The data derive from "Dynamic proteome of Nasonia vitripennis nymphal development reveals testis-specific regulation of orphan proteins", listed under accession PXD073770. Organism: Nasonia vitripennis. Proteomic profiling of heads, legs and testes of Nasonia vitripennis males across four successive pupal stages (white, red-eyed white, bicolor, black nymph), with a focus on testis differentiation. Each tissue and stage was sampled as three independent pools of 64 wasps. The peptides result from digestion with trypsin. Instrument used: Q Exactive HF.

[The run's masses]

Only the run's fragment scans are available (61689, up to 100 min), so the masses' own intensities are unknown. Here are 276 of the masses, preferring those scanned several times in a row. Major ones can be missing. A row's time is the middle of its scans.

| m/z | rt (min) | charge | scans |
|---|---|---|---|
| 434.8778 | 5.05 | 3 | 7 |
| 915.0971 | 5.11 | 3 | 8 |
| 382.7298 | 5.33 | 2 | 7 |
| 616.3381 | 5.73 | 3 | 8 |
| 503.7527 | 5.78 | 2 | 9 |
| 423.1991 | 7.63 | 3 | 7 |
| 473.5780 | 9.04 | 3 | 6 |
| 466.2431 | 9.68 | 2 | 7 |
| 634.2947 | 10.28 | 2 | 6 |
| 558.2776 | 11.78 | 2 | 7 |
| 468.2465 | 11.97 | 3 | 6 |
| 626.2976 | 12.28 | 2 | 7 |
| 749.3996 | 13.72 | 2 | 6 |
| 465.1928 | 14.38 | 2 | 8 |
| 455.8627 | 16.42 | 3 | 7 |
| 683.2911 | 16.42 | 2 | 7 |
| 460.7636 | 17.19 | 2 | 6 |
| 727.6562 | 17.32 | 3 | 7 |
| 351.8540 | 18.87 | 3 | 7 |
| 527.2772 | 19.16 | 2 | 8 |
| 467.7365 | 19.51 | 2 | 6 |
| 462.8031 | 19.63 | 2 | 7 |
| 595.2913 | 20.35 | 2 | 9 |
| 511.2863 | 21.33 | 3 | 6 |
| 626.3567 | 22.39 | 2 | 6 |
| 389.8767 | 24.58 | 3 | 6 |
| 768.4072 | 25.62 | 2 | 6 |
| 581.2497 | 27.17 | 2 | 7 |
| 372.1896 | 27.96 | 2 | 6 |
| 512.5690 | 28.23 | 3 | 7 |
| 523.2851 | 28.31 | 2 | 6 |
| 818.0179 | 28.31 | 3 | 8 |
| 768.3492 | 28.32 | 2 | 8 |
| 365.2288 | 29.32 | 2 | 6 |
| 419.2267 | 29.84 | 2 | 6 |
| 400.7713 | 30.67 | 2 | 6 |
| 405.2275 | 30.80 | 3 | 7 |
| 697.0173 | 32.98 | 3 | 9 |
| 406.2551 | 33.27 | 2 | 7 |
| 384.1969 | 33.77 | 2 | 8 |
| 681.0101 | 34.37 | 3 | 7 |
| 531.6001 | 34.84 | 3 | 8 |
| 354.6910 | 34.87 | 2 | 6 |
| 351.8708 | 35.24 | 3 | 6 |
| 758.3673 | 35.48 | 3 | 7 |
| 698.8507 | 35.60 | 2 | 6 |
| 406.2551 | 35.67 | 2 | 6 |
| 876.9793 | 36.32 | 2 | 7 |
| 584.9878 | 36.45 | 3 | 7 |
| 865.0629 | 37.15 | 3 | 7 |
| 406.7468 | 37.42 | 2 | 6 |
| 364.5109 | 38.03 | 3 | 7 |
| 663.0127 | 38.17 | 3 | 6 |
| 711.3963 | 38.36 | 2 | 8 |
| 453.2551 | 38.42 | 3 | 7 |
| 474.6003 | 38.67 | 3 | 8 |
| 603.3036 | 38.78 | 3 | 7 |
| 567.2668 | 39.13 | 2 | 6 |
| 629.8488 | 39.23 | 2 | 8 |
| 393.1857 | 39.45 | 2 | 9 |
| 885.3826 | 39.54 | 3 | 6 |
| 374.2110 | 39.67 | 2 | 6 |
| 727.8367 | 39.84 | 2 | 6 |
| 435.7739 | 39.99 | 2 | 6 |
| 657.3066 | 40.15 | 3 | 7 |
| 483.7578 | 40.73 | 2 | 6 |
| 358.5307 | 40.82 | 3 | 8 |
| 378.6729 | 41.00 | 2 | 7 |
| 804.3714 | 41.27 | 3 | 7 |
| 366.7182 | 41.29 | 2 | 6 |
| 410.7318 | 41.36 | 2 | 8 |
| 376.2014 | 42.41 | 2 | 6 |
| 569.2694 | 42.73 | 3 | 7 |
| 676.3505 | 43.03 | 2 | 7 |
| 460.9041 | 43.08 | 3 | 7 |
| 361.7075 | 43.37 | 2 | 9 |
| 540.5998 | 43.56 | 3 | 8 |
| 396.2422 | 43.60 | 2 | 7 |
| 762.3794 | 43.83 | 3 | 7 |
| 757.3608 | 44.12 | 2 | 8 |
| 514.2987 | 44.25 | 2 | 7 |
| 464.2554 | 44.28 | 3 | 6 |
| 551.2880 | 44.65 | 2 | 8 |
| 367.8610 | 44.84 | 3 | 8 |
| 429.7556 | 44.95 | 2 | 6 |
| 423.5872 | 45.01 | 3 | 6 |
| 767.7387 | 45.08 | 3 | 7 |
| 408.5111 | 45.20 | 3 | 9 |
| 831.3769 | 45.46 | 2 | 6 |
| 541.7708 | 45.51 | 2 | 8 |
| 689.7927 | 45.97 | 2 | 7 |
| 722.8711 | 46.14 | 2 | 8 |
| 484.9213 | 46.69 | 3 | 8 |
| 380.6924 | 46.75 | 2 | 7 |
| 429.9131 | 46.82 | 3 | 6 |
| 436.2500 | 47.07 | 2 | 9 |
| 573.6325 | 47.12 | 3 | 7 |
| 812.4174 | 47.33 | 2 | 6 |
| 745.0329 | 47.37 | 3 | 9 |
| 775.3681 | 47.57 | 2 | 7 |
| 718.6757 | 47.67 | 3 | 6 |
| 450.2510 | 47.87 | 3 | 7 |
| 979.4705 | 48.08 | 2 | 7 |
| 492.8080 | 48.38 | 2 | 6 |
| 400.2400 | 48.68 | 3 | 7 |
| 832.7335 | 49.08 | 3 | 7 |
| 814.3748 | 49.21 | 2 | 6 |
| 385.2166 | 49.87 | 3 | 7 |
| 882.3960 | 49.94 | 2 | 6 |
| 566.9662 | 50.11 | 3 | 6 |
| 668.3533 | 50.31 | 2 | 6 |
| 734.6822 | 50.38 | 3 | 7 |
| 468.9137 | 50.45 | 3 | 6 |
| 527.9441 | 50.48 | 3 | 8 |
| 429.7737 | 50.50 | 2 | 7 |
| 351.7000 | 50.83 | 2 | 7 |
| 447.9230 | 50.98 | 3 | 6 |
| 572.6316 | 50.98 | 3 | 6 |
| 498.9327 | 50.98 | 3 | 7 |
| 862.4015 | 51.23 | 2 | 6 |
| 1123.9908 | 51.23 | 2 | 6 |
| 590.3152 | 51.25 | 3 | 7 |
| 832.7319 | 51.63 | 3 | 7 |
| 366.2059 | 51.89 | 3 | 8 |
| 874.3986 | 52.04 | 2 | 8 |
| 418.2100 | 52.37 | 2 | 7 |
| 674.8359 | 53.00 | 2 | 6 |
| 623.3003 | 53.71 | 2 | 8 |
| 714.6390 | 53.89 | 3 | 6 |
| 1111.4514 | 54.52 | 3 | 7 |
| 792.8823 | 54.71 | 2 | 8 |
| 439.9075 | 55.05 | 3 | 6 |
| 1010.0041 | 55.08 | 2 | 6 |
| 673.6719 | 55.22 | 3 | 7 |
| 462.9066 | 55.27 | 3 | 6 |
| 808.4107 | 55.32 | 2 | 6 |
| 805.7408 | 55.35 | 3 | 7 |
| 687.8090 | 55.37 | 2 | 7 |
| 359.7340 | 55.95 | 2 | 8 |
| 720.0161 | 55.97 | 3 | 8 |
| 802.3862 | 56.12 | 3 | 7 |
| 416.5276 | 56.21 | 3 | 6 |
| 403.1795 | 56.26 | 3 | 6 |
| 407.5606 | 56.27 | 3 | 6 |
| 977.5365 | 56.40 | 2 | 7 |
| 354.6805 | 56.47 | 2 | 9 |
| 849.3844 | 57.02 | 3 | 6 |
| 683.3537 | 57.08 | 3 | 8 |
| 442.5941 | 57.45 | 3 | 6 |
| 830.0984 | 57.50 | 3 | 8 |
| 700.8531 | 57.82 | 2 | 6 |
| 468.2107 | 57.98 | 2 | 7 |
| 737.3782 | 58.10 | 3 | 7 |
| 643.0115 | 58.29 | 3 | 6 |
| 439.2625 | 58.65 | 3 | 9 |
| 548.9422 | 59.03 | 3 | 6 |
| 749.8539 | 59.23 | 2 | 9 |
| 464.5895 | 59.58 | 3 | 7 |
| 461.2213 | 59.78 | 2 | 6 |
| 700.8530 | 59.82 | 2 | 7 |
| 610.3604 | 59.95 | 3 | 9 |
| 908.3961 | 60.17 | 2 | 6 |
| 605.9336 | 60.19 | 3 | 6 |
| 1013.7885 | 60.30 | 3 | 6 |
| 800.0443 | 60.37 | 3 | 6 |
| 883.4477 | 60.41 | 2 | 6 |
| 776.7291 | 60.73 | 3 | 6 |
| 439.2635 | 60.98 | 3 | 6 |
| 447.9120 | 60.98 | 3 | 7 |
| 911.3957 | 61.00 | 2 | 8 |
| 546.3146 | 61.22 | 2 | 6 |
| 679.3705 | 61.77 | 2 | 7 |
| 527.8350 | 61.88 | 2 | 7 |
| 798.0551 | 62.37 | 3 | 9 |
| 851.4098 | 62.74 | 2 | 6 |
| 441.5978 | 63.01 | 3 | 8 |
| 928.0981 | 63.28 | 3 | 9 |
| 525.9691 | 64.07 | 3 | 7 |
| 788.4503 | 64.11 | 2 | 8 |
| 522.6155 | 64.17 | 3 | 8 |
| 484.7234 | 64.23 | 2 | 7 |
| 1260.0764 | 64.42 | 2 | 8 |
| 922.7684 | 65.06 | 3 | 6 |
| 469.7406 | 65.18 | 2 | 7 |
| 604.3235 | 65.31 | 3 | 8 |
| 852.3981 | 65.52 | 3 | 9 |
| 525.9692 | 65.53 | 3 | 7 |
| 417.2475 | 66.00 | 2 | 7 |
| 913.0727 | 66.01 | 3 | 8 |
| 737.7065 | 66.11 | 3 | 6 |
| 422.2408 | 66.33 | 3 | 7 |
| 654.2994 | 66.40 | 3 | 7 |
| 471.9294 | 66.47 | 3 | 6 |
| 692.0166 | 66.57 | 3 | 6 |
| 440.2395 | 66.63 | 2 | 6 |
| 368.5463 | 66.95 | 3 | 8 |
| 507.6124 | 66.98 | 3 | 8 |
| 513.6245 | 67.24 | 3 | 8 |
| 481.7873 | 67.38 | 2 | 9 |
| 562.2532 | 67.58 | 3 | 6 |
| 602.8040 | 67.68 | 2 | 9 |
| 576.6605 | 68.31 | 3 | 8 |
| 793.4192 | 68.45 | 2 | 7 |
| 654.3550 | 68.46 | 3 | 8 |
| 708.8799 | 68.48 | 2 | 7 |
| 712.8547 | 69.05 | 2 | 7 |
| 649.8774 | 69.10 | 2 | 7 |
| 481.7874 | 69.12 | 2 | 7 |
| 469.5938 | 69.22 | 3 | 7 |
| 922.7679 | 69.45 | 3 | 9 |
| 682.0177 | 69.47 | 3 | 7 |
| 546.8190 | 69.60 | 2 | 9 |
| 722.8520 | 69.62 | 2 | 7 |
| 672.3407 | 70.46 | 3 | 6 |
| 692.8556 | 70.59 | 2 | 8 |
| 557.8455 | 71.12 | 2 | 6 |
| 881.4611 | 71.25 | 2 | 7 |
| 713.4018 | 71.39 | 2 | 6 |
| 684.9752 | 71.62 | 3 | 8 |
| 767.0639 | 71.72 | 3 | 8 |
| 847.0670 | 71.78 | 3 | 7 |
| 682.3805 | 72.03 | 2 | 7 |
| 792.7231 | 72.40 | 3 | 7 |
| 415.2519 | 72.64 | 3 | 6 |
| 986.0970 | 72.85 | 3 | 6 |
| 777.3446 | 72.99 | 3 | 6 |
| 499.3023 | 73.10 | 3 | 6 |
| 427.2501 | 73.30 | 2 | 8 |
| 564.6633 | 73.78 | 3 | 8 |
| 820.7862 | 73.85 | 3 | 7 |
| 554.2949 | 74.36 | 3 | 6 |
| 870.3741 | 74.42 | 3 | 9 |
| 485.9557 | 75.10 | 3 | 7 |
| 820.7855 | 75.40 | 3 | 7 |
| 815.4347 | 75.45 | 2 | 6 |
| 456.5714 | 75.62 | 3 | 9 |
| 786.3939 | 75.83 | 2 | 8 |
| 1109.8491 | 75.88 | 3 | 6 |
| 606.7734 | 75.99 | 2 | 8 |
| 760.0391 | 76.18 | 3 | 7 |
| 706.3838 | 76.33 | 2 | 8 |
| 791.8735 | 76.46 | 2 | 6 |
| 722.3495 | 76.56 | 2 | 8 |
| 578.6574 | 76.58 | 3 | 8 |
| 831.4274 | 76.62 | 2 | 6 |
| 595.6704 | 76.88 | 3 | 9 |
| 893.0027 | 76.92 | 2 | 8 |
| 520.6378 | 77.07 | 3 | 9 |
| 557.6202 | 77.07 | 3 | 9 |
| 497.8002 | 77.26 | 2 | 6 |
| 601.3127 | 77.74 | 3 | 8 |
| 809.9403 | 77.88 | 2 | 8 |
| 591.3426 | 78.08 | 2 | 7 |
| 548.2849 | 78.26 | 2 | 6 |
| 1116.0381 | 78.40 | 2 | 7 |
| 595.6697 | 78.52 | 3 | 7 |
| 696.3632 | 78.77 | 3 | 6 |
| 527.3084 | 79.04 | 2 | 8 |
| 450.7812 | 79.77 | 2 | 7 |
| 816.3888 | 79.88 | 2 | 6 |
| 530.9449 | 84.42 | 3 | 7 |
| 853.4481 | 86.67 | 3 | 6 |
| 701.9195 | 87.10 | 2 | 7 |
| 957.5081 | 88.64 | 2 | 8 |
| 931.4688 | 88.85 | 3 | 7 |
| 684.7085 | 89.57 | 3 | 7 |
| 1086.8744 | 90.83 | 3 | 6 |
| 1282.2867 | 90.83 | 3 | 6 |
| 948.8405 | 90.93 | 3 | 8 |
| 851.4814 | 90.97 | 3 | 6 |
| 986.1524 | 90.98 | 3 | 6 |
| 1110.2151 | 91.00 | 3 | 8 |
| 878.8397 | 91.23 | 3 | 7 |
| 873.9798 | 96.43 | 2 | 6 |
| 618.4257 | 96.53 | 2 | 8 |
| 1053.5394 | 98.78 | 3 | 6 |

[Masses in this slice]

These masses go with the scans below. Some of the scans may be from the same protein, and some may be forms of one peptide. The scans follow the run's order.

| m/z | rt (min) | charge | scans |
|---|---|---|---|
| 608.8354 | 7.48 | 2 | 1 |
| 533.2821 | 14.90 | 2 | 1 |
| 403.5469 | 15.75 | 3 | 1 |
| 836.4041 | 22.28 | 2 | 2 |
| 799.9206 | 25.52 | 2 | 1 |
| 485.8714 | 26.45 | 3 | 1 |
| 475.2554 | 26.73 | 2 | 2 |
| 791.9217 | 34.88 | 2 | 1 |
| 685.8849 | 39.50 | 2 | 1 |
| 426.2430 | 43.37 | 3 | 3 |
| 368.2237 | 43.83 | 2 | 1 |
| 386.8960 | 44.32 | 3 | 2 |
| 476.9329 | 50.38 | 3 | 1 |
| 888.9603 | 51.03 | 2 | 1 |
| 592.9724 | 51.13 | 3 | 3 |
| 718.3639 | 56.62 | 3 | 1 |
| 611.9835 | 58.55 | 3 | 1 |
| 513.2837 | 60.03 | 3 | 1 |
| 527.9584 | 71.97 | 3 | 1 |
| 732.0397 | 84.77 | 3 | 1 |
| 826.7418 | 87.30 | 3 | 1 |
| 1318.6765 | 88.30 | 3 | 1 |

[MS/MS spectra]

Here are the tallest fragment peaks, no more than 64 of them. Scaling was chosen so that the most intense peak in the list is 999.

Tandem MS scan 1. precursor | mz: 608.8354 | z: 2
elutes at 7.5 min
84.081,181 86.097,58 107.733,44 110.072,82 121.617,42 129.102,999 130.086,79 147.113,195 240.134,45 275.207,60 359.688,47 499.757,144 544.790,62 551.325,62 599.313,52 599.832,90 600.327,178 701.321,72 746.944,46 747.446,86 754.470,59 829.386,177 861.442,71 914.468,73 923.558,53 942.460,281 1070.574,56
Peak identities: y1 +K = 147.113 | y2 +K = 275.207 | y9(2+) = 551.325 | b6 = 701.321 | b7 +Q = 829.386 | b8 +L = 942.460 | b9 +K = 1070.574 | y1-H2O = 129.102 | y1-NH3 = 130.086 | a8 = 914.468 | parent-H2O(2+) = 599.832 | parent-NH3(2+) = 600.327 | imm(K-NH3) = 84.081 | imm(L/I) = 86.097
Potential peptides:
* DRQTAEQLKK [confident, 99%]

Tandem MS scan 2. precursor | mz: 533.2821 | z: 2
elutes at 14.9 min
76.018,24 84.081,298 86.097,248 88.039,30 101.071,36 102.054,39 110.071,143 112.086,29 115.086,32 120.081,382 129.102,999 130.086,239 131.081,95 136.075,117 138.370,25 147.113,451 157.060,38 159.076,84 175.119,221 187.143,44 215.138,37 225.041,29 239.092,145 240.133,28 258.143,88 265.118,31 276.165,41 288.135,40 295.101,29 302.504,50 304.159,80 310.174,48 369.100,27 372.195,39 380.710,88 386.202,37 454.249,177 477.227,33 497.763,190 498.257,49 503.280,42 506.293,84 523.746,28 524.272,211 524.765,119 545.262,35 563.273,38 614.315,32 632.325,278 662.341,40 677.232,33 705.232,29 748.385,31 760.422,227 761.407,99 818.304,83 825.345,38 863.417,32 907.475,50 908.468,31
Peak identities: y1 +K = 147.113 | y4 +VQE = 503.280 | y5 +E = 632.325 | y6 +K = 760.422 | y6(2+) = 380.710 | y7 +F = 907.475 | y7(2+) = 454.249 | y8(2+) +S = 497.763 | b2 +AS = 159.076 | b5 +FKE = 563.273 | b6 +V = 662.341 | y1-H2O = 129.102 | y1-NH3 = 130.086 | y2-H2O = 258.143 | y3-H2O = 386.202 | y5-H2O = 614.315 | y6-NH3(2+) = 372.195 | b3-H2O = 288.135 | b5-H2O = 545.262 | a2 = 131.081 | parent-H2O(2+) = 524.272 | parent-NH3(2+) = 524.765 | imm(K-NH3) = 84.081 | imm(Q) = 101.071 | imm(E) = 102.054 | imm(F) = 120.081
Potential peptides:
* ASFKEVQEK [confident, 99%]

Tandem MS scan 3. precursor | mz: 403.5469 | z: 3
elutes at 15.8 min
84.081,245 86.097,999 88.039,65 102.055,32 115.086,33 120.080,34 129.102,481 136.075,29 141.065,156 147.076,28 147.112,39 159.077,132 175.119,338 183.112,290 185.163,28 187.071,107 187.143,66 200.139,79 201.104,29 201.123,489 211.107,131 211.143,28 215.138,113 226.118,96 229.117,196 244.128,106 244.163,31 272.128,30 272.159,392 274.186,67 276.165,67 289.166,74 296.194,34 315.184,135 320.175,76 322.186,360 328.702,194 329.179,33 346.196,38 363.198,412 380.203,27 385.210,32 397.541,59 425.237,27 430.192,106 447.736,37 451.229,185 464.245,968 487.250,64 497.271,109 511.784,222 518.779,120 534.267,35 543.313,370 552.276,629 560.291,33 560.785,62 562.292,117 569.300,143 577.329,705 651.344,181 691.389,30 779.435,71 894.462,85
Peak identities: y1 +R = 175.119 | y2 +F = 322.186 | y3 +E = 451.229 | y3(2+) = 226.118 | y4 +T = 552.276 | y5 +V = 651.344 | y6 +K = 779.435 | y7 +D = 894.462 | y7(2+) = 447.736 | y8(2+) +K = 511.784 | y9(2+) +D = 569.300 | b2 +AD = 187.071 | b4 +KD = 430.192 | b6(2+) +KV = 329.179 | y4-H2O = 534.267 | y9-H2O(2+) = 560.291 | y9-NH3(2+) = 560.785 | b6-H2O(2+) = 320.175 | a2 = 159.077 | parent-H2O(3+) = 397.541 | internal-DKDK = 487.250 | imm(K-NH3) = 84.081 | imm(D) = 88.039 | imm(E) = 102.055 | imm(F) = 120.080
Potential peptides:
* ADKDKVTEFR [confident, 99%]

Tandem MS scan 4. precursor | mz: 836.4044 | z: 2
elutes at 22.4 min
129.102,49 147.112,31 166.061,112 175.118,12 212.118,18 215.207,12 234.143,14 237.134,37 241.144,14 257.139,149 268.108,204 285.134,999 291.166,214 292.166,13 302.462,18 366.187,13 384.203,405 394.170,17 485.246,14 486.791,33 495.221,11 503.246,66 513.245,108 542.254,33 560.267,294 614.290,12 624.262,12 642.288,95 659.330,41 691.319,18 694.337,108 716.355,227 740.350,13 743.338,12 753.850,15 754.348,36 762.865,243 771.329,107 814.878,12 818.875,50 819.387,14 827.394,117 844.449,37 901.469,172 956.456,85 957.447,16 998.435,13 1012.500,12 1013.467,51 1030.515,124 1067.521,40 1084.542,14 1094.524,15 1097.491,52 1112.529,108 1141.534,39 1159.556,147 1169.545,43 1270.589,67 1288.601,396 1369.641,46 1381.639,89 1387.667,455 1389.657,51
Peak identities: y1 +K = 147.112 | y2 +S = 234.143 | y3 +G = 291.166 | y5 +PD = 503.246 | y6 +G = 560.267 | y7 +V = 659.330 | y8 +G = 716.355 | y9 +K = 844.449 | y10 +G = 901.469 | y11 +E = 1030.515 | y12 +E = 1159.556 | y13 +E = 1288.601 | y14 +V = 1387.667 | y14(2+) = 694.337 | y15(2+) +H = 762.865 | b2 +FH = 285.134 | b3 +V = 384.203 | b4 +E = 513.245 | b5 +E = 642.288 | b6 +E = 771.329 | b8 +GK = 956.456 | b9 +G = 1013.467 | b10 +V = 1112.529 | b11 +G = 1169.545 | b13 +PD = 1381.639 | b13(2+) = 691.319 | y1-H2O = 129.102 | y6-H2O = 542.254 | y11-H2O = 1012.500 | y12-H2O = 1141.534 | y13-H2O = 1270.589 | b3-H2O = 366.187 | b10-H2O = 1094.524 | b15-H2O(2+) = 754.348 | a2 = 257.139 | a4 = 485.246 | a5 = 614.290 | a6 = 743.338 | a10 = 1084.542 | parent-H2O(2+) = 827.394 | internal-HV = 237.134 | internal-HVEE = 495.221
Potential peptides:
* FHVEEEGKGVGPDGSK [confident, 99%]

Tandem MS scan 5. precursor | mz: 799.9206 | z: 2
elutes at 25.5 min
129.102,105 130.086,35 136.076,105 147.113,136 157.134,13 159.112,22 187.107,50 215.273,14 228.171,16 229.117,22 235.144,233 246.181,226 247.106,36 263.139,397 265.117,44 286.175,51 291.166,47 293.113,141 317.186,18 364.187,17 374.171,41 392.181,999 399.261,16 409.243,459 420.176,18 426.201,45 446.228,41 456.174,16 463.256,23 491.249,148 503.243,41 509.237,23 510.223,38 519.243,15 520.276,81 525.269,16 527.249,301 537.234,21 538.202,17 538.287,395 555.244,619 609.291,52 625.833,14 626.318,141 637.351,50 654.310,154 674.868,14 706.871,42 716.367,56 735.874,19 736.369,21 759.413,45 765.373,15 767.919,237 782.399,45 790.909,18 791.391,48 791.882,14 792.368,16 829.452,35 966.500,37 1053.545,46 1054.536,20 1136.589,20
Peak identities: y1 +K = 147.113 | y3 +GS = 291.166 | y5 +PD = 503.243 | y7 +GR = 716.367 | y8 +L = 829.452 | y10 +SH = 1053.545 | y13(2+) +VLM(ox) = 706.871 | b2 +SV = 187.107 | b3 +V = 286.175 | b4 +L = 399.261 | y1-H2O = 129.102 | y1-NH3 = 130.086 | y13-CH4SO(2+) = 674.868 | a2 = 159.112 | parent-CH4SO(2+) = 767.919 | parent-H2O(2+) = 790.909
Potential peptides:
* SVVLM(ox)SHLGRPDGSK [fairly confident, 90%]

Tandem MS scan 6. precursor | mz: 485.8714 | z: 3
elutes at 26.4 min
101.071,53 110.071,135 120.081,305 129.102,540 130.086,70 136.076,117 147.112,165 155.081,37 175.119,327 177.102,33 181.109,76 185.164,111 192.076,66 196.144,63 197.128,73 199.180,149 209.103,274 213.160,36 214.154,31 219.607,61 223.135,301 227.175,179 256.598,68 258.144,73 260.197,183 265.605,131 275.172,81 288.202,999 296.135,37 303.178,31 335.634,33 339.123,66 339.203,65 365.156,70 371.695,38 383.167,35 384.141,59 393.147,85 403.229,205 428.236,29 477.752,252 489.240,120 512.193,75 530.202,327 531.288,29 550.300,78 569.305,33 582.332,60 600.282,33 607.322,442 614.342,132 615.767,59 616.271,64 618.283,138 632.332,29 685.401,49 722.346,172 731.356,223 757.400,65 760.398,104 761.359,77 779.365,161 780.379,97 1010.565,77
Peak identities: y1 +R = 175.119 | y2 +I = 288.202 | y3 +D = 403.229 | y4 +F = 550.300 | y5 +G = 607.322 | y6 +D = 722.346 | y7 +G = 779.365 | b2 +AH = 209.103 | b3 +S = 296.135 | b4 +S = 383.167 | b5 +M(ox) = 530.202 | b5(2+) = 265.605 | b6(2+) +M(ox) = 339.123 | y7-H2O = 761.359 | b4-H2O = 365.156 | b5-H2O = 512.193 | b5-H2O(2+) = 256.598 | a2 = 181.109 | imm(H) = 110.071 | imm(F) = 120.081
Potential peptides:
* AHSSM(ox)M(ox)GDGFDIR [confident, 99%]

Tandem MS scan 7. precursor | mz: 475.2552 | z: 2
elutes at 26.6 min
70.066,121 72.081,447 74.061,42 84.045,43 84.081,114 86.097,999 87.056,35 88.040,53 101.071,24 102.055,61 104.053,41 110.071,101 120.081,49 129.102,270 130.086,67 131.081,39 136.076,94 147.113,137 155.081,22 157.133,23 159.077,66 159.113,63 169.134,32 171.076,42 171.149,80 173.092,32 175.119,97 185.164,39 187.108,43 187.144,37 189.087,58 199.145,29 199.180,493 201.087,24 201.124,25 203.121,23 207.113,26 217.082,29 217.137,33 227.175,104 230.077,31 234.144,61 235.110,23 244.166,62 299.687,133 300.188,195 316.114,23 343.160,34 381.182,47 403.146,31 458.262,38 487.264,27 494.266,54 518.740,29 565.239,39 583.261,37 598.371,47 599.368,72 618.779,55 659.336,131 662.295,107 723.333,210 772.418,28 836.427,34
Peak identities: y1 +K = 147.113 | y2 +S = 234.144 | y3 +M(ox) = 381.182 | y4 +L = 494.266 | y6 +ND = 723.333 | b2 +II = 227.175 | y1-H2O = 129.102 | y1-NH3 = 130.086 | y6-CH4SO = 659.336 | y7-CH4SO = 772.418 | a2 = 199.180 | internal-IND = 343.160 | imm(K-NH3) = 84.081 | imm(L/I) = 86.097 | imm(N) = 87.056 | imm(D) = 88.040 | imm(M) = 104.053
Potential peptides:
* IINDLM(ox)SK [confident, 99%]

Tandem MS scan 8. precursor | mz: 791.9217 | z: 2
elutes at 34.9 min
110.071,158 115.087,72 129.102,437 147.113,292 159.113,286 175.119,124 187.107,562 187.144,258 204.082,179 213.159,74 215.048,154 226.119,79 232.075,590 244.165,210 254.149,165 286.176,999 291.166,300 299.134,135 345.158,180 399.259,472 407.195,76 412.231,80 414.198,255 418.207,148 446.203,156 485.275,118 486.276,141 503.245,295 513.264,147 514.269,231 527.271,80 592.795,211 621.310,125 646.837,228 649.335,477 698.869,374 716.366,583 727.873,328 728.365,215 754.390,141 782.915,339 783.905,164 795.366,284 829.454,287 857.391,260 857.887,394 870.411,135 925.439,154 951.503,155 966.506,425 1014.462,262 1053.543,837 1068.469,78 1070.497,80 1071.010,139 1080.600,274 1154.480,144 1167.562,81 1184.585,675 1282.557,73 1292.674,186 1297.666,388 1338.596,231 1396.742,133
Relative to scan 5, this peptide measures about 16.00 Da lighter. Recurring here: that scan's b3, b4, y1, y3, y5, y7, y8 and y10. Shifted by that mass, divided by the ion's charge: scan 5's y13(2+) to 698.869.
Peak identities: y1 +K = 147.113 | y3 +GS = 291.166 | y5 +PD = 503.245 | y7 +GR = 716.366 | y8 +L = 829.454 | y9 +H = 966.506 | y10 +S = 1053.543 | y10(2+) = 527.271 | y11 +M = 1184.585 | y11(2+) = 592.795 | y12 +L = 1297.666 | y12(2+) = 649.335 | y13 +V = 1396.742 | y13(2+) = 698.869 | b2 +SV = 187.107 | b3 +V = 286.176 | b4 +L = 399.259 | b7 +MSH = 754.390 | b10 +LGR = 1080.600 | b12 +PD = 1292.674 | b12(2+) = 646.837 | y1-H2O = 129.102 | y11-NH3 = 1167.562 | a2 = 159.113 | parent-H2O(2+) = 782.915 | internal-VL = 213.159 | imm(H) = 110.071
Potential peptides:
* SVVLMSHLGRPDGSK [confident, 99%]
Likely interfering peptide: AC(cam)IAAQTHHVDVSGEPQYMEK (3+), giving b2 = 232.075 | b3 = 345.158 | y3 = 407.195 | y6 = 795.366 | y9 = 1068.469 | y11 = 1282.557

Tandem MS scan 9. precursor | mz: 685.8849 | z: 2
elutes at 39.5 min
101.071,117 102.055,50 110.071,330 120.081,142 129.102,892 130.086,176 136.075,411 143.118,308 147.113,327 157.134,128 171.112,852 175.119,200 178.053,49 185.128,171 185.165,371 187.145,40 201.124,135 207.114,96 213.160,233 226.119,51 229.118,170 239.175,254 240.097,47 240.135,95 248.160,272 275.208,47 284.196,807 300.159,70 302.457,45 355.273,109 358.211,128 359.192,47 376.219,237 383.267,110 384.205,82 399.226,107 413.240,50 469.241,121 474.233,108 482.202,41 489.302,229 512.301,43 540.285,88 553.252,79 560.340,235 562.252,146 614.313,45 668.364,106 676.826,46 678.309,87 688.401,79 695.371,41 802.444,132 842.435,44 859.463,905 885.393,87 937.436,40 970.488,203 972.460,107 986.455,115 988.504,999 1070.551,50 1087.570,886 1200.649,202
Peak identities: y1 +K = 147.113 | y2 +T = 248.160 | y3 +Q = 376.219 | y4 +L = 489.302 | y5 +A = 560.340 | y6 +Q = 688.401 | y7 +N = 802.444 | y8 +G = 859.463 | y9 +E = 988.504 | y10 +V = 1087.570 | y11 +I = 1200.649 | b2 +VA = 171.112 | b3 +I = 284.196 | b4 +V = 383.267 | y1-H2O = 129.102 | y1-NH3 = 130.086 | y3-H2O = 358.211 | y3-NH3 = 359.192 | y8-NH3 = 842.435 | y9-H2O = 970.488 | y10-NH3 = 1070.551 | a2 = 143.118 | a4 = 355.273 | internal-AI-CO = 157.134 | internal-AI = 185.128 | internal-IV-CO = 185.165 | internal-VE-CO = 201.124 | internal-IV = 213.160 | internal-VE = 229.118 | internal-IVEG = 399.226 | internal-AIVE = 413.240 | imm(Q) = 101.071 | imm(E) = 102.055
Potential peptides:
* VAIVEGNQALQTK [confident, 99%]

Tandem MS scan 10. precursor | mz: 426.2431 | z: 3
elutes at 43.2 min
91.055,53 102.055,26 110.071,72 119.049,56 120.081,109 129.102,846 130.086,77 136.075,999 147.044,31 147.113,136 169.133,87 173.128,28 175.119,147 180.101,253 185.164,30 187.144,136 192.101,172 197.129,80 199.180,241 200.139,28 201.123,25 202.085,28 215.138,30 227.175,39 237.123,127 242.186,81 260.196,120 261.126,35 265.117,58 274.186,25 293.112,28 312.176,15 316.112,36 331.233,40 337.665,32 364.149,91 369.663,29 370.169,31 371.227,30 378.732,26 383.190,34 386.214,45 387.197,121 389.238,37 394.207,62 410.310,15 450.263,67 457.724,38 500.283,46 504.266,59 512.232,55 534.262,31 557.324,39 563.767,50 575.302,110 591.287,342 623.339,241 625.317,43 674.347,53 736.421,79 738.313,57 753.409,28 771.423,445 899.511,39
Peak identities: y1 +K = 147.113 | y2 +L = 260.196 | y3 +E = 389.238 | y4 +D = 504.266 | y5 +A = 575.302 | y7 +PV = 771.423 | y7(2+) = 386.214 | y8 +K = 899.511 | y8(2+) = 450.263 | y10(2+) +TL = 557.324 | b2 +YT = 265.117 | y1-H2O = 129.102 | y1-NH3 = 130.086 | y2-H2O = 242.186 | y3-H2O = 371.227 | y7-H2O = 753.409 | a2 = 237.123 | internal-ADE = 316.112 | internal-PVAD = 383.190 | internal-PVADE = 512.232 | internal-PVADEL = 625.317 | imm(E) = 102.055 | imm(Y) = 136.075
Potential peptides:
* YTLKPVADELK [confident, 99%]

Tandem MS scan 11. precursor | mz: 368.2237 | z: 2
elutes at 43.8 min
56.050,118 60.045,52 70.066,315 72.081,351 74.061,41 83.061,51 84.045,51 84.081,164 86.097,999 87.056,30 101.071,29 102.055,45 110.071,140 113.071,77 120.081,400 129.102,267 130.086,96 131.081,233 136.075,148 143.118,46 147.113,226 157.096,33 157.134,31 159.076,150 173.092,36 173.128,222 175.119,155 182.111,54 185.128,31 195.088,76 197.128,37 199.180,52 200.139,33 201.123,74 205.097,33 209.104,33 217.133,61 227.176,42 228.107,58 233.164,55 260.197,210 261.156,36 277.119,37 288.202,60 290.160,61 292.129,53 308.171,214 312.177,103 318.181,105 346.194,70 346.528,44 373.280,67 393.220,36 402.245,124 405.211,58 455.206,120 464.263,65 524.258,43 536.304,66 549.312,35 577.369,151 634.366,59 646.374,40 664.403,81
Peak identities: y1 +K = 147.113 | y2 +L = 260.197 | y3 +L = 373.280 | y5 +GF = 577.369 | y6 +S = 664.403 | b2 +AS = 159.076 | y1-H2O = 129.102 | y1-NH3 = 130.086 | a2 = 131.081 | internal-SGF = 292.129 | internal-GFL = 318.181 | internal-SGFL = 405.211 | imm(S) = 60.045 | imm(K-NH3) = 84.081 | imm(L/I) = 86.097 | imm(F) = 120.081
Potential peptides:
* ASGFLLK [confident, 98%]

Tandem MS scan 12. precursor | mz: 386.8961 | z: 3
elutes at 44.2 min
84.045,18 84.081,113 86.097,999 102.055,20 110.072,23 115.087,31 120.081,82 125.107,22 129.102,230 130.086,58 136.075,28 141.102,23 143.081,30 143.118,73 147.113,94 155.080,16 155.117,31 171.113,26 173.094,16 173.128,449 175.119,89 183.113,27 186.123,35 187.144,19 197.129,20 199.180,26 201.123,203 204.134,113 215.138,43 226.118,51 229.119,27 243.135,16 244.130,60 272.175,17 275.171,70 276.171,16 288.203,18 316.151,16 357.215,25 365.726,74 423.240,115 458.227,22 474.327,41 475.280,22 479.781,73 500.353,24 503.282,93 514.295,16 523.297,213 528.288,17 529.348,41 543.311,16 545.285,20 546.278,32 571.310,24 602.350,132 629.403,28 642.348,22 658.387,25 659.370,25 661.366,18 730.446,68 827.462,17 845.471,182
Peak identities: y1 +K = 147.113 | y2 +G = 204.134 | y3 +A = 275.171 | y5 +DL = 503.282 | y6 +V = 602.350 | y7 +K = 730.446 | y7(2+) = 365.726 | y8 +D = 845.471 | y8(2+) = 423.240 | y9(2+) +I = 479.781 | y10(2+) +S = 523.297 | b2 +LS = 201.123 | y1-H2O = 129.102 | y1-NH3 = 130.086 | y2-H2O = 186.123 | y7-NH3(2+) = 357.215 | y8-H2O = 827.462 | y10-H2O(2+) = 514.295 | b2-H2O = 183.113 | a2 = 173.128 | internal-ID = 229.119 | internal-DK = 244.130 | internal-SID = 316.151 | internal-DKVD = 458.227 | imm(K-NH3) = 84.081 | imm(L/I) = 86.097
Potential peptides:
* LSIDKVDLAGK [confident, 99%]

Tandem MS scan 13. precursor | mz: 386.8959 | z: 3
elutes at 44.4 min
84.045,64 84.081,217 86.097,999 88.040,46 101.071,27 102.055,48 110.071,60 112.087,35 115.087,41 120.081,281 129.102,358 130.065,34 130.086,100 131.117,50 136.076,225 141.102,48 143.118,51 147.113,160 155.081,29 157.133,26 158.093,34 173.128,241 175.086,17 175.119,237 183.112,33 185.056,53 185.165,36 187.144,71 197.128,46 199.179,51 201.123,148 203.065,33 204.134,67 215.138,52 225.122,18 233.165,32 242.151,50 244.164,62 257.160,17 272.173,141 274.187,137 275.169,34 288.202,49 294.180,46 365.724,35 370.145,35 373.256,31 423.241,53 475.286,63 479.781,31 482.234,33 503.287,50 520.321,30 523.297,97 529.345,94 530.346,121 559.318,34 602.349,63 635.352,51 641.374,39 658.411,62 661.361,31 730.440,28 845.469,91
Same precursor as scan 12 and at about the same time. The peaks in common include that scan's y5, y6, y7, y7(2+), y8, y8(2+), y9(2+) and y10(2+).
Peak identities: y1 +K = 147.113 | y2 +G = 204.134 | y3 +A = 275.169 | y5 +DL = 503.287 | y6 +V = 602.349 | y7 +K = 730.440 | y7(2+) = 365.724 | y8 +D = 845.469 | y8(2+) = 423.241 | y9(2+) +I = 479.781 | y10(2+) +S = 523.297 | b2 +LS = 201.123 | y1-H2O = 129.102 | y1-NH3 = 130.086 | y3-H2O = 257.160 | b2-H2O = 183.112 | a2 = 173.128 | internal-LAG = 242.151 | imm(K-NH3) = 84.081 | imm(L/I) = 86.097 | imm(D) = 88.040
Potential peptides:
* LSIDKVDLAGK [confident, 99%]

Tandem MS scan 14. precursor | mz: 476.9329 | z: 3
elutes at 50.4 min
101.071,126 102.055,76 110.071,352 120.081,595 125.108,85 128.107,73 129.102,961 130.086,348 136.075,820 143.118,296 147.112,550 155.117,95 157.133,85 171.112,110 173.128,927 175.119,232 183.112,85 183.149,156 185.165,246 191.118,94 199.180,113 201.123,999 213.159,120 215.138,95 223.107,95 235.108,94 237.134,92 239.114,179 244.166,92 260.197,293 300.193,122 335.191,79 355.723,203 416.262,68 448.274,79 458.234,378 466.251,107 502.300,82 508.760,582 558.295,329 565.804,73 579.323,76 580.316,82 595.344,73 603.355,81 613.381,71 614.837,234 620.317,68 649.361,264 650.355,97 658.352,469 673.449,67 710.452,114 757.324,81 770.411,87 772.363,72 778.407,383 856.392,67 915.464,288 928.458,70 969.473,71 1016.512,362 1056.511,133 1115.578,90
Peak identities: y1 +K = 147.112 | y2 +I = 260.197 | y4 +NQ = 502.300 | y5 +F = 649.361 | y6 +E = 778.407 | y7 +H = 915.464 | y7(2+) = 458.234 | y8 +T = 1016.512 | y8(2+) = 508.760 | y9 +V = 1115.578 | y9(2+) = 558.295 | y10(2+) +L = 614.837 | y11(2+) +S = 658.352 | b2 +LS = 201.123 | y1-H2O = 129.102 | y1-NH3 = 130.086 | b2-H2O = 183.112 | a2 = 173.128 | internal-LV-CO = 185.165 | internal-LV = 213.159 | internal-TH = 239.114 | internal-SLV = 300.193 | imm(Q) = 101.071 | imm(E) = 102.055 | imm(H) = 110.071 | imm(F) = 120.081
Potential peptides:
* LSLVTHEFNQIK [confident, 99%]

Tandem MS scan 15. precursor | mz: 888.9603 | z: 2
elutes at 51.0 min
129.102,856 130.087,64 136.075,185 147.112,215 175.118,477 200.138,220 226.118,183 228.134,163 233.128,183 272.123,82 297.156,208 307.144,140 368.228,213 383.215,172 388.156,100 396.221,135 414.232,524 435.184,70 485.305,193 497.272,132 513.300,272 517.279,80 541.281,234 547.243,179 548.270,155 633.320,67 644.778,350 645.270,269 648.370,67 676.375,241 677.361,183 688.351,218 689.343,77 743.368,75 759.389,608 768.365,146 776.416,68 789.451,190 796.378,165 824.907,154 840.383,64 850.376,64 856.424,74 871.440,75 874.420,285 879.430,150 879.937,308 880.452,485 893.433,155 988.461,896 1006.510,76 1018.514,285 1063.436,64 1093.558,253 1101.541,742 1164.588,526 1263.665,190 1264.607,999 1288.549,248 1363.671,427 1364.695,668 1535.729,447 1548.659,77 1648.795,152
Peak identities: y1 +R = 175.118 | y3 +AH = 383.215 | y5 +GT = 541.281 | y6 +F = 688.351 | y7 +A = 759.389 | y8 +D = 874.420 | y9 +N = 988.461 | y10 +I = 1101.541 | y11 +Y = 1264.607 | y12 +V = 1363.671 | y14 +GD = 1535.729 | y14(2+) = 768.365 | y15 +L = 1648.795 | y15(2+) = 824.907 | b4 = 414.232 | b5 +V = 513.300 | b6 +Y = 676.375 | b7 +I = 789.451 | b9 +ND = 1018.514 | b4-H2O = 396.221 | b13-NH3(2+) = 689.343 | a5 = 485.305 | a6 = 648.370 | parent-H2O(2+) = 879.937 | parent-NH3(2+) = 880.452 | internal-IN-CO = 200.138 | internal-IN = 228.134 | internal-GDV = 272.123 | internal-GDVY = 435.184 | imm(Y) = 136.075
Potential peptides:
* KLGDVYINDAFGTAHR [fairly confident, 90%]

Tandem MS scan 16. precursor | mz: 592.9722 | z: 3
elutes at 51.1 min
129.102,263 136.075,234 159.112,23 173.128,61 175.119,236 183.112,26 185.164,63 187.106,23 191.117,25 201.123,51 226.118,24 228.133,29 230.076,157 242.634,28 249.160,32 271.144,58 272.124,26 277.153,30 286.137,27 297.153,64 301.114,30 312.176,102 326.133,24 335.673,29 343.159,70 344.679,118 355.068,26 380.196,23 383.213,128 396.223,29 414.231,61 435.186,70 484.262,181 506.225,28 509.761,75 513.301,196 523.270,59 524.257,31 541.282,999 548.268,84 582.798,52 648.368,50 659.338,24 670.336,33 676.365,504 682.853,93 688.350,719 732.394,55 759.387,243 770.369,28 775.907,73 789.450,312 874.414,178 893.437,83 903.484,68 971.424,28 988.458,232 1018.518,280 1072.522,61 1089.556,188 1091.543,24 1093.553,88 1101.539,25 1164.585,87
Same neutral mass as scan 15, in a different charge state and at about the same time. Recurring here: scan 15's y1, y3, y5, y6, y7, y8, y9 and y10.
Peak identities: y1 +R = 175.119 | y2 +H = 312.176 | y3 +A = 383.213 | y4 +T = 484.262 | y4(2+) = 242.634 | y5 +G = 541.282 | y5(2+) = 271.144 | y6 +F = 688.350 | y6(2+) = 344.679 | y7 +A = 759.387 | y7(2+) = 380.196 | y8 +D = 874.414 | y9 +N = 988.458 | y10 +I = 1101.539 | b4 = 414.231 | b5 +V = 513.301 | b6 +Y = 676.365 | b7 +I = 789.450 | b8 +N = 903.484 | b9 +D = 1018.518 | b9(2+) = 509.761 | b10 +A = 1089.556 | y5-H2O = 523.270 | y5-NH3 = 524.257 | y6-H2O = 670.336 | y6-H2O(2+) = 335.673 | y9-NH3 = 971.424 | b4-H2O = 396.223 | b6-NH3 = 659.338 | b10-NH3 = 1072.522 | a6 = 648.368 | internal-IN = 228.133 | internal-ND = 230.076 | internal-YI-CO = 249.160 | internal-GDV = 272.124 | internal-YI = 277.153 | internal-LGD = 286.137 | internal-NDA = 301.114 | internal-IND = 343.159 | internal-GDVY = 435.186 | internal-YIND = 506.225 | imm(Y) = 136.075
Potential peptides:
* KLGDVYINDAFGTAHR [confident, 99%]

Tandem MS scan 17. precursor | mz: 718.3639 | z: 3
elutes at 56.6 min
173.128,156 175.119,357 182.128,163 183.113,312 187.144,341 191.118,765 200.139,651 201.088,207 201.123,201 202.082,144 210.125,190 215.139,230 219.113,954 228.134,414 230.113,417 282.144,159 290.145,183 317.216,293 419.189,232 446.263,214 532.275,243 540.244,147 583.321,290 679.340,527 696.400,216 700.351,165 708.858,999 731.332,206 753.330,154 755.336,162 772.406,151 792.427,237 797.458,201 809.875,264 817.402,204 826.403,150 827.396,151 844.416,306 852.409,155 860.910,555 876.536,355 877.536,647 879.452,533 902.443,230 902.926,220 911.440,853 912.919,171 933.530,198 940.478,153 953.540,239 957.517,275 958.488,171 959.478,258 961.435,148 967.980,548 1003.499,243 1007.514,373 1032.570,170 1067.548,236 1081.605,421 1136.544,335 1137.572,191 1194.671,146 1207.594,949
Peak identities: y3 +LGK = 317.216 | y4 +E = 446.263 | y5 +H = 583.321 | y6 +L = 696.400 | y9 +NQE = 1067.548 | y14(2+) = 817.402 | y15(2+) +S = 860.910 | y16(2+) +T = 911.440 | y17(2+) +L = 967.980 | y18(2+) +A = 1003.499 | b2 +FA = 219.113 | y15-NH3(2+) = 852.409 | y16-H2O(2+) = 902.443 | y16-NH3(2+) = 902.926 | y17-NH3(2+) = 959.478 | a2 = 191.118
Potential peptides:
* FALTSNSDHINQELHELGK [fairly confident, 90%]
Likely interfering peptide: SSNKDQALLIGAGVTLHEAVK (3+), giving b7 = 731.332 | b8 = 844.416 | y9 = 953.540 | y11 = 1081.605

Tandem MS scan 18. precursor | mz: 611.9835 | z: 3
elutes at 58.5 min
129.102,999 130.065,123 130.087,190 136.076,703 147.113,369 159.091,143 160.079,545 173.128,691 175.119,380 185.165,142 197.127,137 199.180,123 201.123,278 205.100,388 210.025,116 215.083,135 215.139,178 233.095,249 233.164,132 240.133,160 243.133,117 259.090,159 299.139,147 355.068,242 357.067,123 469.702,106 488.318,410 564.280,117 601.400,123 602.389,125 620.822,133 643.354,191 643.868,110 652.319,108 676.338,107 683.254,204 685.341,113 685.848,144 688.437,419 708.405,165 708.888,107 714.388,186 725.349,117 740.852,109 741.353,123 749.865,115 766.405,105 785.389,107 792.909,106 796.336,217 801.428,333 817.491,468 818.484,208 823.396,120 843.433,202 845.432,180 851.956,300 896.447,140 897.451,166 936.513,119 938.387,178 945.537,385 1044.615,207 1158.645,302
Peak identities: y1 +R = 175.119 | y4 +SLL = 488.318 | y5 +I = 601.400 | y6 +S = 688.437 | y7 +E = 817.491 | y8 +Q = 945.537 | y9 +V = 1044.615 | y10 +N = 1158.645 | y11(2+) +K = 643.868 | y12(2+) +E = 708.405 | y14(2+) +AD = 801.428 | y15(2+) +T = 851.956 | b2 +MT = 233.095 | y14-NH3(2+) = 792.909 | y15-NH3(2+) = 843.433 | b2-H2O = 215.083 | a2 = 205.100
Potential peptides:
* MTADEKNVQESISLLR [confident, 99%]

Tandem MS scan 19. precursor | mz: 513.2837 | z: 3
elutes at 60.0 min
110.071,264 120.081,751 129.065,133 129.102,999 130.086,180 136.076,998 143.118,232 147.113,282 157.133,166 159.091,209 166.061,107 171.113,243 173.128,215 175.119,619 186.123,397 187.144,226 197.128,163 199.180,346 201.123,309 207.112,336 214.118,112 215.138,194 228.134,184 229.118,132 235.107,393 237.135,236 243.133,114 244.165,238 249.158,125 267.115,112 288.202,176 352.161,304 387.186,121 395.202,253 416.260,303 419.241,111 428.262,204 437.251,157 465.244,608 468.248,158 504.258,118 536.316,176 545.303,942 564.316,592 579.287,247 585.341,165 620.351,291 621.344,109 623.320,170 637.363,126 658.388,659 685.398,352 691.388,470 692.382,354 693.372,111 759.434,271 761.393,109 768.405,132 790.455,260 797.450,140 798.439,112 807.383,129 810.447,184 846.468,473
Peak identities: y1 +R = 175.119 | y2 +I = 288.202 | y3 +Q = 416.260 | y4 +E = 545.303 | y5 +L = 658.388 | y6 +T = 759.434 | y7 +S = 846.468 | b2 +VH = 237.135 | b3 +D = 352.161 | b4 +L = 465.244 | b5 +V = 564.316 | b7-H2O = 761.393 | a4 = 437.251 | a5 = 536.316 | imm(H) = 110.071
Potential peptides:
* VHDLVQSTLEQIR [confident, 99%]

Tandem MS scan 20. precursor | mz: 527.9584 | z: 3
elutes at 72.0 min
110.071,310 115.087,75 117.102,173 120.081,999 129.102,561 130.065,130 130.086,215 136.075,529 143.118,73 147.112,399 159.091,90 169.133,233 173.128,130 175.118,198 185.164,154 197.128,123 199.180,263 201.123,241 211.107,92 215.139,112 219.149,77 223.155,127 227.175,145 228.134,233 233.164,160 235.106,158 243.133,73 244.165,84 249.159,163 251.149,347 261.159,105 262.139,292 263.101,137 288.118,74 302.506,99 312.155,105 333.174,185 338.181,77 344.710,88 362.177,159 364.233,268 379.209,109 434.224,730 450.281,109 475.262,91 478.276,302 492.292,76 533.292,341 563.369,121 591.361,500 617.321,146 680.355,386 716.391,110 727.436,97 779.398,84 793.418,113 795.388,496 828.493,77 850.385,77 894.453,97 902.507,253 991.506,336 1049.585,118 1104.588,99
Peak identities: y1 +K = 147.112 | y2 +D = 262.139 | y3 +A = 333.174 | y4 +T = 434.224 | y5 +V = 533.292 | y6 +F = 680.355 | y7 +D = 795.388 | y8 +V = 894.453 | y9 +P = 991.506 | y10 +L = 1104.588 | b2 +VQ = 228.134 | b4 +IH = 478.276 | b5 +L = 591.361 | b6(2+) +P = 344.710 | b8 +VD = 902.507 | b9 +F = 1049.585 | y1-H2O = 129.102 | y1-NH3 = 130.086 | b2-NH3 = 211.107 | a4 = 450.281 | a5 = 563.369 | internal-PV-CO = 169.133 | internal-VT-CO = 173.128 | internal-PV = 197.128 | internal-VT = 201.123 | internal-IH-CO = 223.155 | internal-DF-CO = 235.106 | internal-IH = 251.149 | internal-DF = 263.101 | internal-TAD = 288.118 | internal-PVD = 312.155 | internal-IHL = 364.233 | internal-QIH = 379.209 | internal-QIHL = 492.292 | imm(H) = 110.071 | imm(F) = 120.081
Potential peptides:
* VQIHLPVDFVTADK [confident, 99%]

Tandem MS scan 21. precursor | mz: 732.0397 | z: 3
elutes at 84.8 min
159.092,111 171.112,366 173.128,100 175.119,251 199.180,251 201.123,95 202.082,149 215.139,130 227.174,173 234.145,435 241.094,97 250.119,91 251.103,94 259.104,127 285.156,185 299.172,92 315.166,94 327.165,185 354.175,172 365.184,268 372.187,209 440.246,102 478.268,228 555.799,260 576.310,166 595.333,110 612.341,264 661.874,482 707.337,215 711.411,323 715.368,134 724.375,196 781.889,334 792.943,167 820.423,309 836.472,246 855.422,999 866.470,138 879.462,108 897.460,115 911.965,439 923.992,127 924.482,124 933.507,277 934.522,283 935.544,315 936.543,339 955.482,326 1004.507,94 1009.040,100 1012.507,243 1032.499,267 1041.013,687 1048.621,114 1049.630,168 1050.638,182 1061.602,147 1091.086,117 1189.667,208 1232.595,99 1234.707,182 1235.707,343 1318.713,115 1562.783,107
Peak identities: y2 +SK = 234.145 | y3 +M = 365.184 | y4 +L = 478.268 | y6 +ND = 707.337 | y6(2+) = 354.175 | y7 +I = 820.423 | y8 +I = 933.507 | y9 +K = 1061.602 | y11 +GA = 1189.667 | y11(2+) = 595.333 | y12 +E = 1318.713 | y13(2+) +E = 724.375 | y14 +D = 1562.783 | y14(2+) = 781.889 | y15(2+) +F = 855.422 | y16(2+) +L = 911.965 | y17(2+) +S = 955.482 | y18(2+) +N = 1012.507 | y19(2+) +G = 1041.013 | b2 +IG = 171.112 | b3 +N = 285.156 | b4 +S = 372.187 | y13-H2O(2+) = 715.368 | y19-NH3(2+) = 1032.499 | internal-SL-CO = 173.128 | internal-II-CO = 199.180 | internal-SL = 201.123 | internal-NS = 202.082 | internal-II = 227.174 | internal-GNS-H2O = 241.094 | internal-GNS = 259.104 | internal-NSL = 315.166
Potential peptides:
* IGNSLFDEEGAKIINDLMSK [confident, 99%]

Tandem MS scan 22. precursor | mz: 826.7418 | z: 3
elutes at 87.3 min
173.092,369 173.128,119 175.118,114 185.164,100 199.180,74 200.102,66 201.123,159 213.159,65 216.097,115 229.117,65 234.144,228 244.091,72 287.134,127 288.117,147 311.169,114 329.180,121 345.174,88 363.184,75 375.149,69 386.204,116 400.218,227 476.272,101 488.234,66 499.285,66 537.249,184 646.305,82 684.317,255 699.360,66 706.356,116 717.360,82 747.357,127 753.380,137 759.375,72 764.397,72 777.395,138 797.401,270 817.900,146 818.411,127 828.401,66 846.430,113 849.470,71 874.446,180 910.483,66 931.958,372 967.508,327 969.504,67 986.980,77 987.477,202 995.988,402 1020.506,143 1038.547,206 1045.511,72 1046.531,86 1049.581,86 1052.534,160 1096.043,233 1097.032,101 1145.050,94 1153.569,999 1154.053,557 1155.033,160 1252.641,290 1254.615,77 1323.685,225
Peak identities: y2 +SK = 234.144 | y3 +E = 363.184 | y4 +I = 476.272 | y6 +TE = 706.356 | y7 +A = 777.395 | y9 +GW = 1020.506 | y13(2+) = 753.380 | y14(2+) +E = 817.900 | y15(2+) +L = 874.446 | y16(2+) +D = 931.958 | y17(2+) +Q = 995.988 | y18(2+) +L = 1052.534 | y19(2+) +S = 1096.043 | y20(2+) +D = 1153.569 | b2 +TA = 173.092 | b3 +D = 288.117 | b4 +S = 375.149 | b5 +L = 488.234 | y3-H2O = 345.174 | y7-H2O = 759.375 | y17-H2O(2+) = 986.980 | y17-NH3(2+) = 987.477 | y20-NH3(2+) = 1145.050 | internal-QD-CO = 216.097 | internal-DL = 229.117 | internal-QD = 244.091
Potential peptides:
* TADSLQDLESRLEGWATEIESK [confident, 99%]
Likely interfering peptide: ISQAVDAGIIFSTDSK (2+), giving b2 = 201.123 | b3 = 329.180 | b4 = 400.218 | b5 = 499.285 | y5 = 537.249 | y6 = 684.317 | y7 = 797.401 | y8 = 910.483 | y9 = 967.508 | y10 = 1038.547 | y12 = 1252.641

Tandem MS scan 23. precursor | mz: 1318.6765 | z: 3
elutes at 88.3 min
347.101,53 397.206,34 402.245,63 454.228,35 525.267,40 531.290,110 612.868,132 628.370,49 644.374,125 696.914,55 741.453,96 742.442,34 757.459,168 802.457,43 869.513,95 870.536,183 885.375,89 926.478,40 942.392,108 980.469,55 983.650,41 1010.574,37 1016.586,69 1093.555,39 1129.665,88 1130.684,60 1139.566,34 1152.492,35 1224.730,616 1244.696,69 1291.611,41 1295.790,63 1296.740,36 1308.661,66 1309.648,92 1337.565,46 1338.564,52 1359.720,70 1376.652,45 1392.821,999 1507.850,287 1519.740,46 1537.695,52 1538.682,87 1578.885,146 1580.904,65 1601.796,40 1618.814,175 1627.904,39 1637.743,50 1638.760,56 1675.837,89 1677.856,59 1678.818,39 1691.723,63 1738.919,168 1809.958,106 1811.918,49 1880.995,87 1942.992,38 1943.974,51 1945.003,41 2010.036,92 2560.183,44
Peak identities: y3 +NLR = 402.245 | y4 +E = 531.290 | y5 +L = 644.374 | y6 +L = 757.459 | y7 +I = 870.536 | y11 = 1224.730 | y11(2+) = 612.868 | y13 +PA = 1392.821 | y13(2+) = 696.914 | y14 +D = 1507.850 | y15 +A = 1578.885 | y16 +C(cam) = 1738.919 | y17 +A = 1809.958 | y18 +A = 1880.995 | y19 +E = 2010.036 | b6 = 628.370 | b7 +I = 741.453 | b8 +Q = 869.513 | b9 +F = 1016.586 | b10 +L = 1129.665 | b11 +D = 1244.696 | b12 +D = 1359.720 | b13 +C(cam) = 1519.740 | b14 +V = 1618.814 | b15 +G = 1675.837 | b18 +PAV = 1942.992 | b24 = 2560.183 | b14-NH3 = 1601.796 | internal-C(cam)AD = 347.101 | internal-PAVE = 397.206
Potential peptides:
* TLLGKDIQFLDDC(cam)VGPAVEAAC(cam)ADPAPGSIILLENLR selected as M+2 [confident, 99%]

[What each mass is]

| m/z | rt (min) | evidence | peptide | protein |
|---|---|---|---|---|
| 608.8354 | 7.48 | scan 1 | DRQTAEQLKK | Paramyosin (A0A7M7HDN5) |
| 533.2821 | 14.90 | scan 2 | ASFKEVQEK | Paramyosin (A0A7M7HDN5) |
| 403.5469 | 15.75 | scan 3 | ADKDKVTEFR | Phosphoglycerate kinase (A0A7M7LML8) |
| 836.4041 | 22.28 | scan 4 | FHVEEEGKGVGPDGSK | Phosphoglycerate kinase (A0A7M7LML8) |
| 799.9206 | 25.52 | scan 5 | SVVLM(ox)SHLGRPDGSK | Phosphoglycerate kinase (A0A7M7LML8) |
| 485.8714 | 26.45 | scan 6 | AHSSM(ox)M(ox)GDGFDIR | Phosphoglycerate kinase (A0A7M7LML8) |
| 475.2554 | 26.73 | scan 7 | IINDLM(ox)SK | Phosphoglycerate kinase (A0A7M7LML8) |
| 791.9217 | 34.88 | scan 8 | SVVLMSHLGRPDGSK | Phosphoglycerate kinase (A0A7M7LML8) |
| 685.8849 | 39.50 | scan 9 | VAIVEGNQALQTK | Paramyosin (A0A7M7HDN5) |
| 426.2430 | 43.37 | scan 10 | YTLKPVADELK | Phosphoglycerate kinase (A0A7M7LML8) |
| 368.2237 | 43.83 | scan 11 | ASGFLLK | Phosphoglycerate kinase (A0A7M7LML8) |
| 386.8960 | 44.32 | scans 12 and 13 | LSIDKVDLAGK | Phosphoglycerate kinase (A0A7M7LML8) |
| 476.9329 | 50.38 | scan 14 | LSLVTHEFNQIK | Paramyosin (A0A7M7HDN5) |
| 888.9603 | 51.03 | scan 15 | KLGDVYINDAFGTAHR | Phosphoglycerate kinase (A0A7M7LML8) |
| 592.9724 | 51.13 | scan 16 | KLGDVYINDAFGTAHR | Phosphoglycerate kinase (A0A7M7LML8) |
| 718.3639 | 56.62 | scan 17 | FALTSNSDHINQELHELGK | Paramyosin (A0A7M7HDN5) |
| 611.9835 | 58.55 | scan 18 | MTADEKNVQESISLLR | Paramyosin (A0A7M7HDN5) |
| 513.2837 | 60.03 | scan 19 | VHDLVQSTLEQIR | Paramyosin (A0A7M7HDN5) |
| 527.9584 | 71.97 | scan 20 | VQIHLPVDFVTADK | Phosphoglycerate kinase (A0A7M7LML8) |
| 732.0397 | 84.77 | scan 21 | IGNSLFDEEGAKIINDLMSK | Phosphoglycerate kinase (A0A7M7LML8) |
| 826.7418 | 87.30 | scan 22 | TADSLQDLESRLEGWATEIESK | Paramyosin (A0A7M7HDN5) |
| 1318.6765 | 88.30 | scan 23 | TLLGKDIQFLDDC(cam)VGPAVEAAC(cam)ADPAPGSIILLENLR selected as M+2 | Phosphoglycerate kinase (A0A7M7LML8) |

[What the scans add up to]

- Scans 1, 2, 9, 14, 17, 18, 19 and 22: 8 peptides of Paramyosin (A0A7M7HDN5). These scans cover residues 64-73, 120-141, 250-262, 290-337, 478-489 and 501-509 of its 535 residues.
- Scans 3, 4, 5, 6, 7, 8, 10, 11, 12, 13, 15, 16, 20, 21 and 23: 12 peptides of Phosphoglycerate kinase (A0A7M7LML8). These scans cover residues 59-69, 109-123, 127-190, 193-202, 207-242, 304-323 and 329-342 of its 468 residues.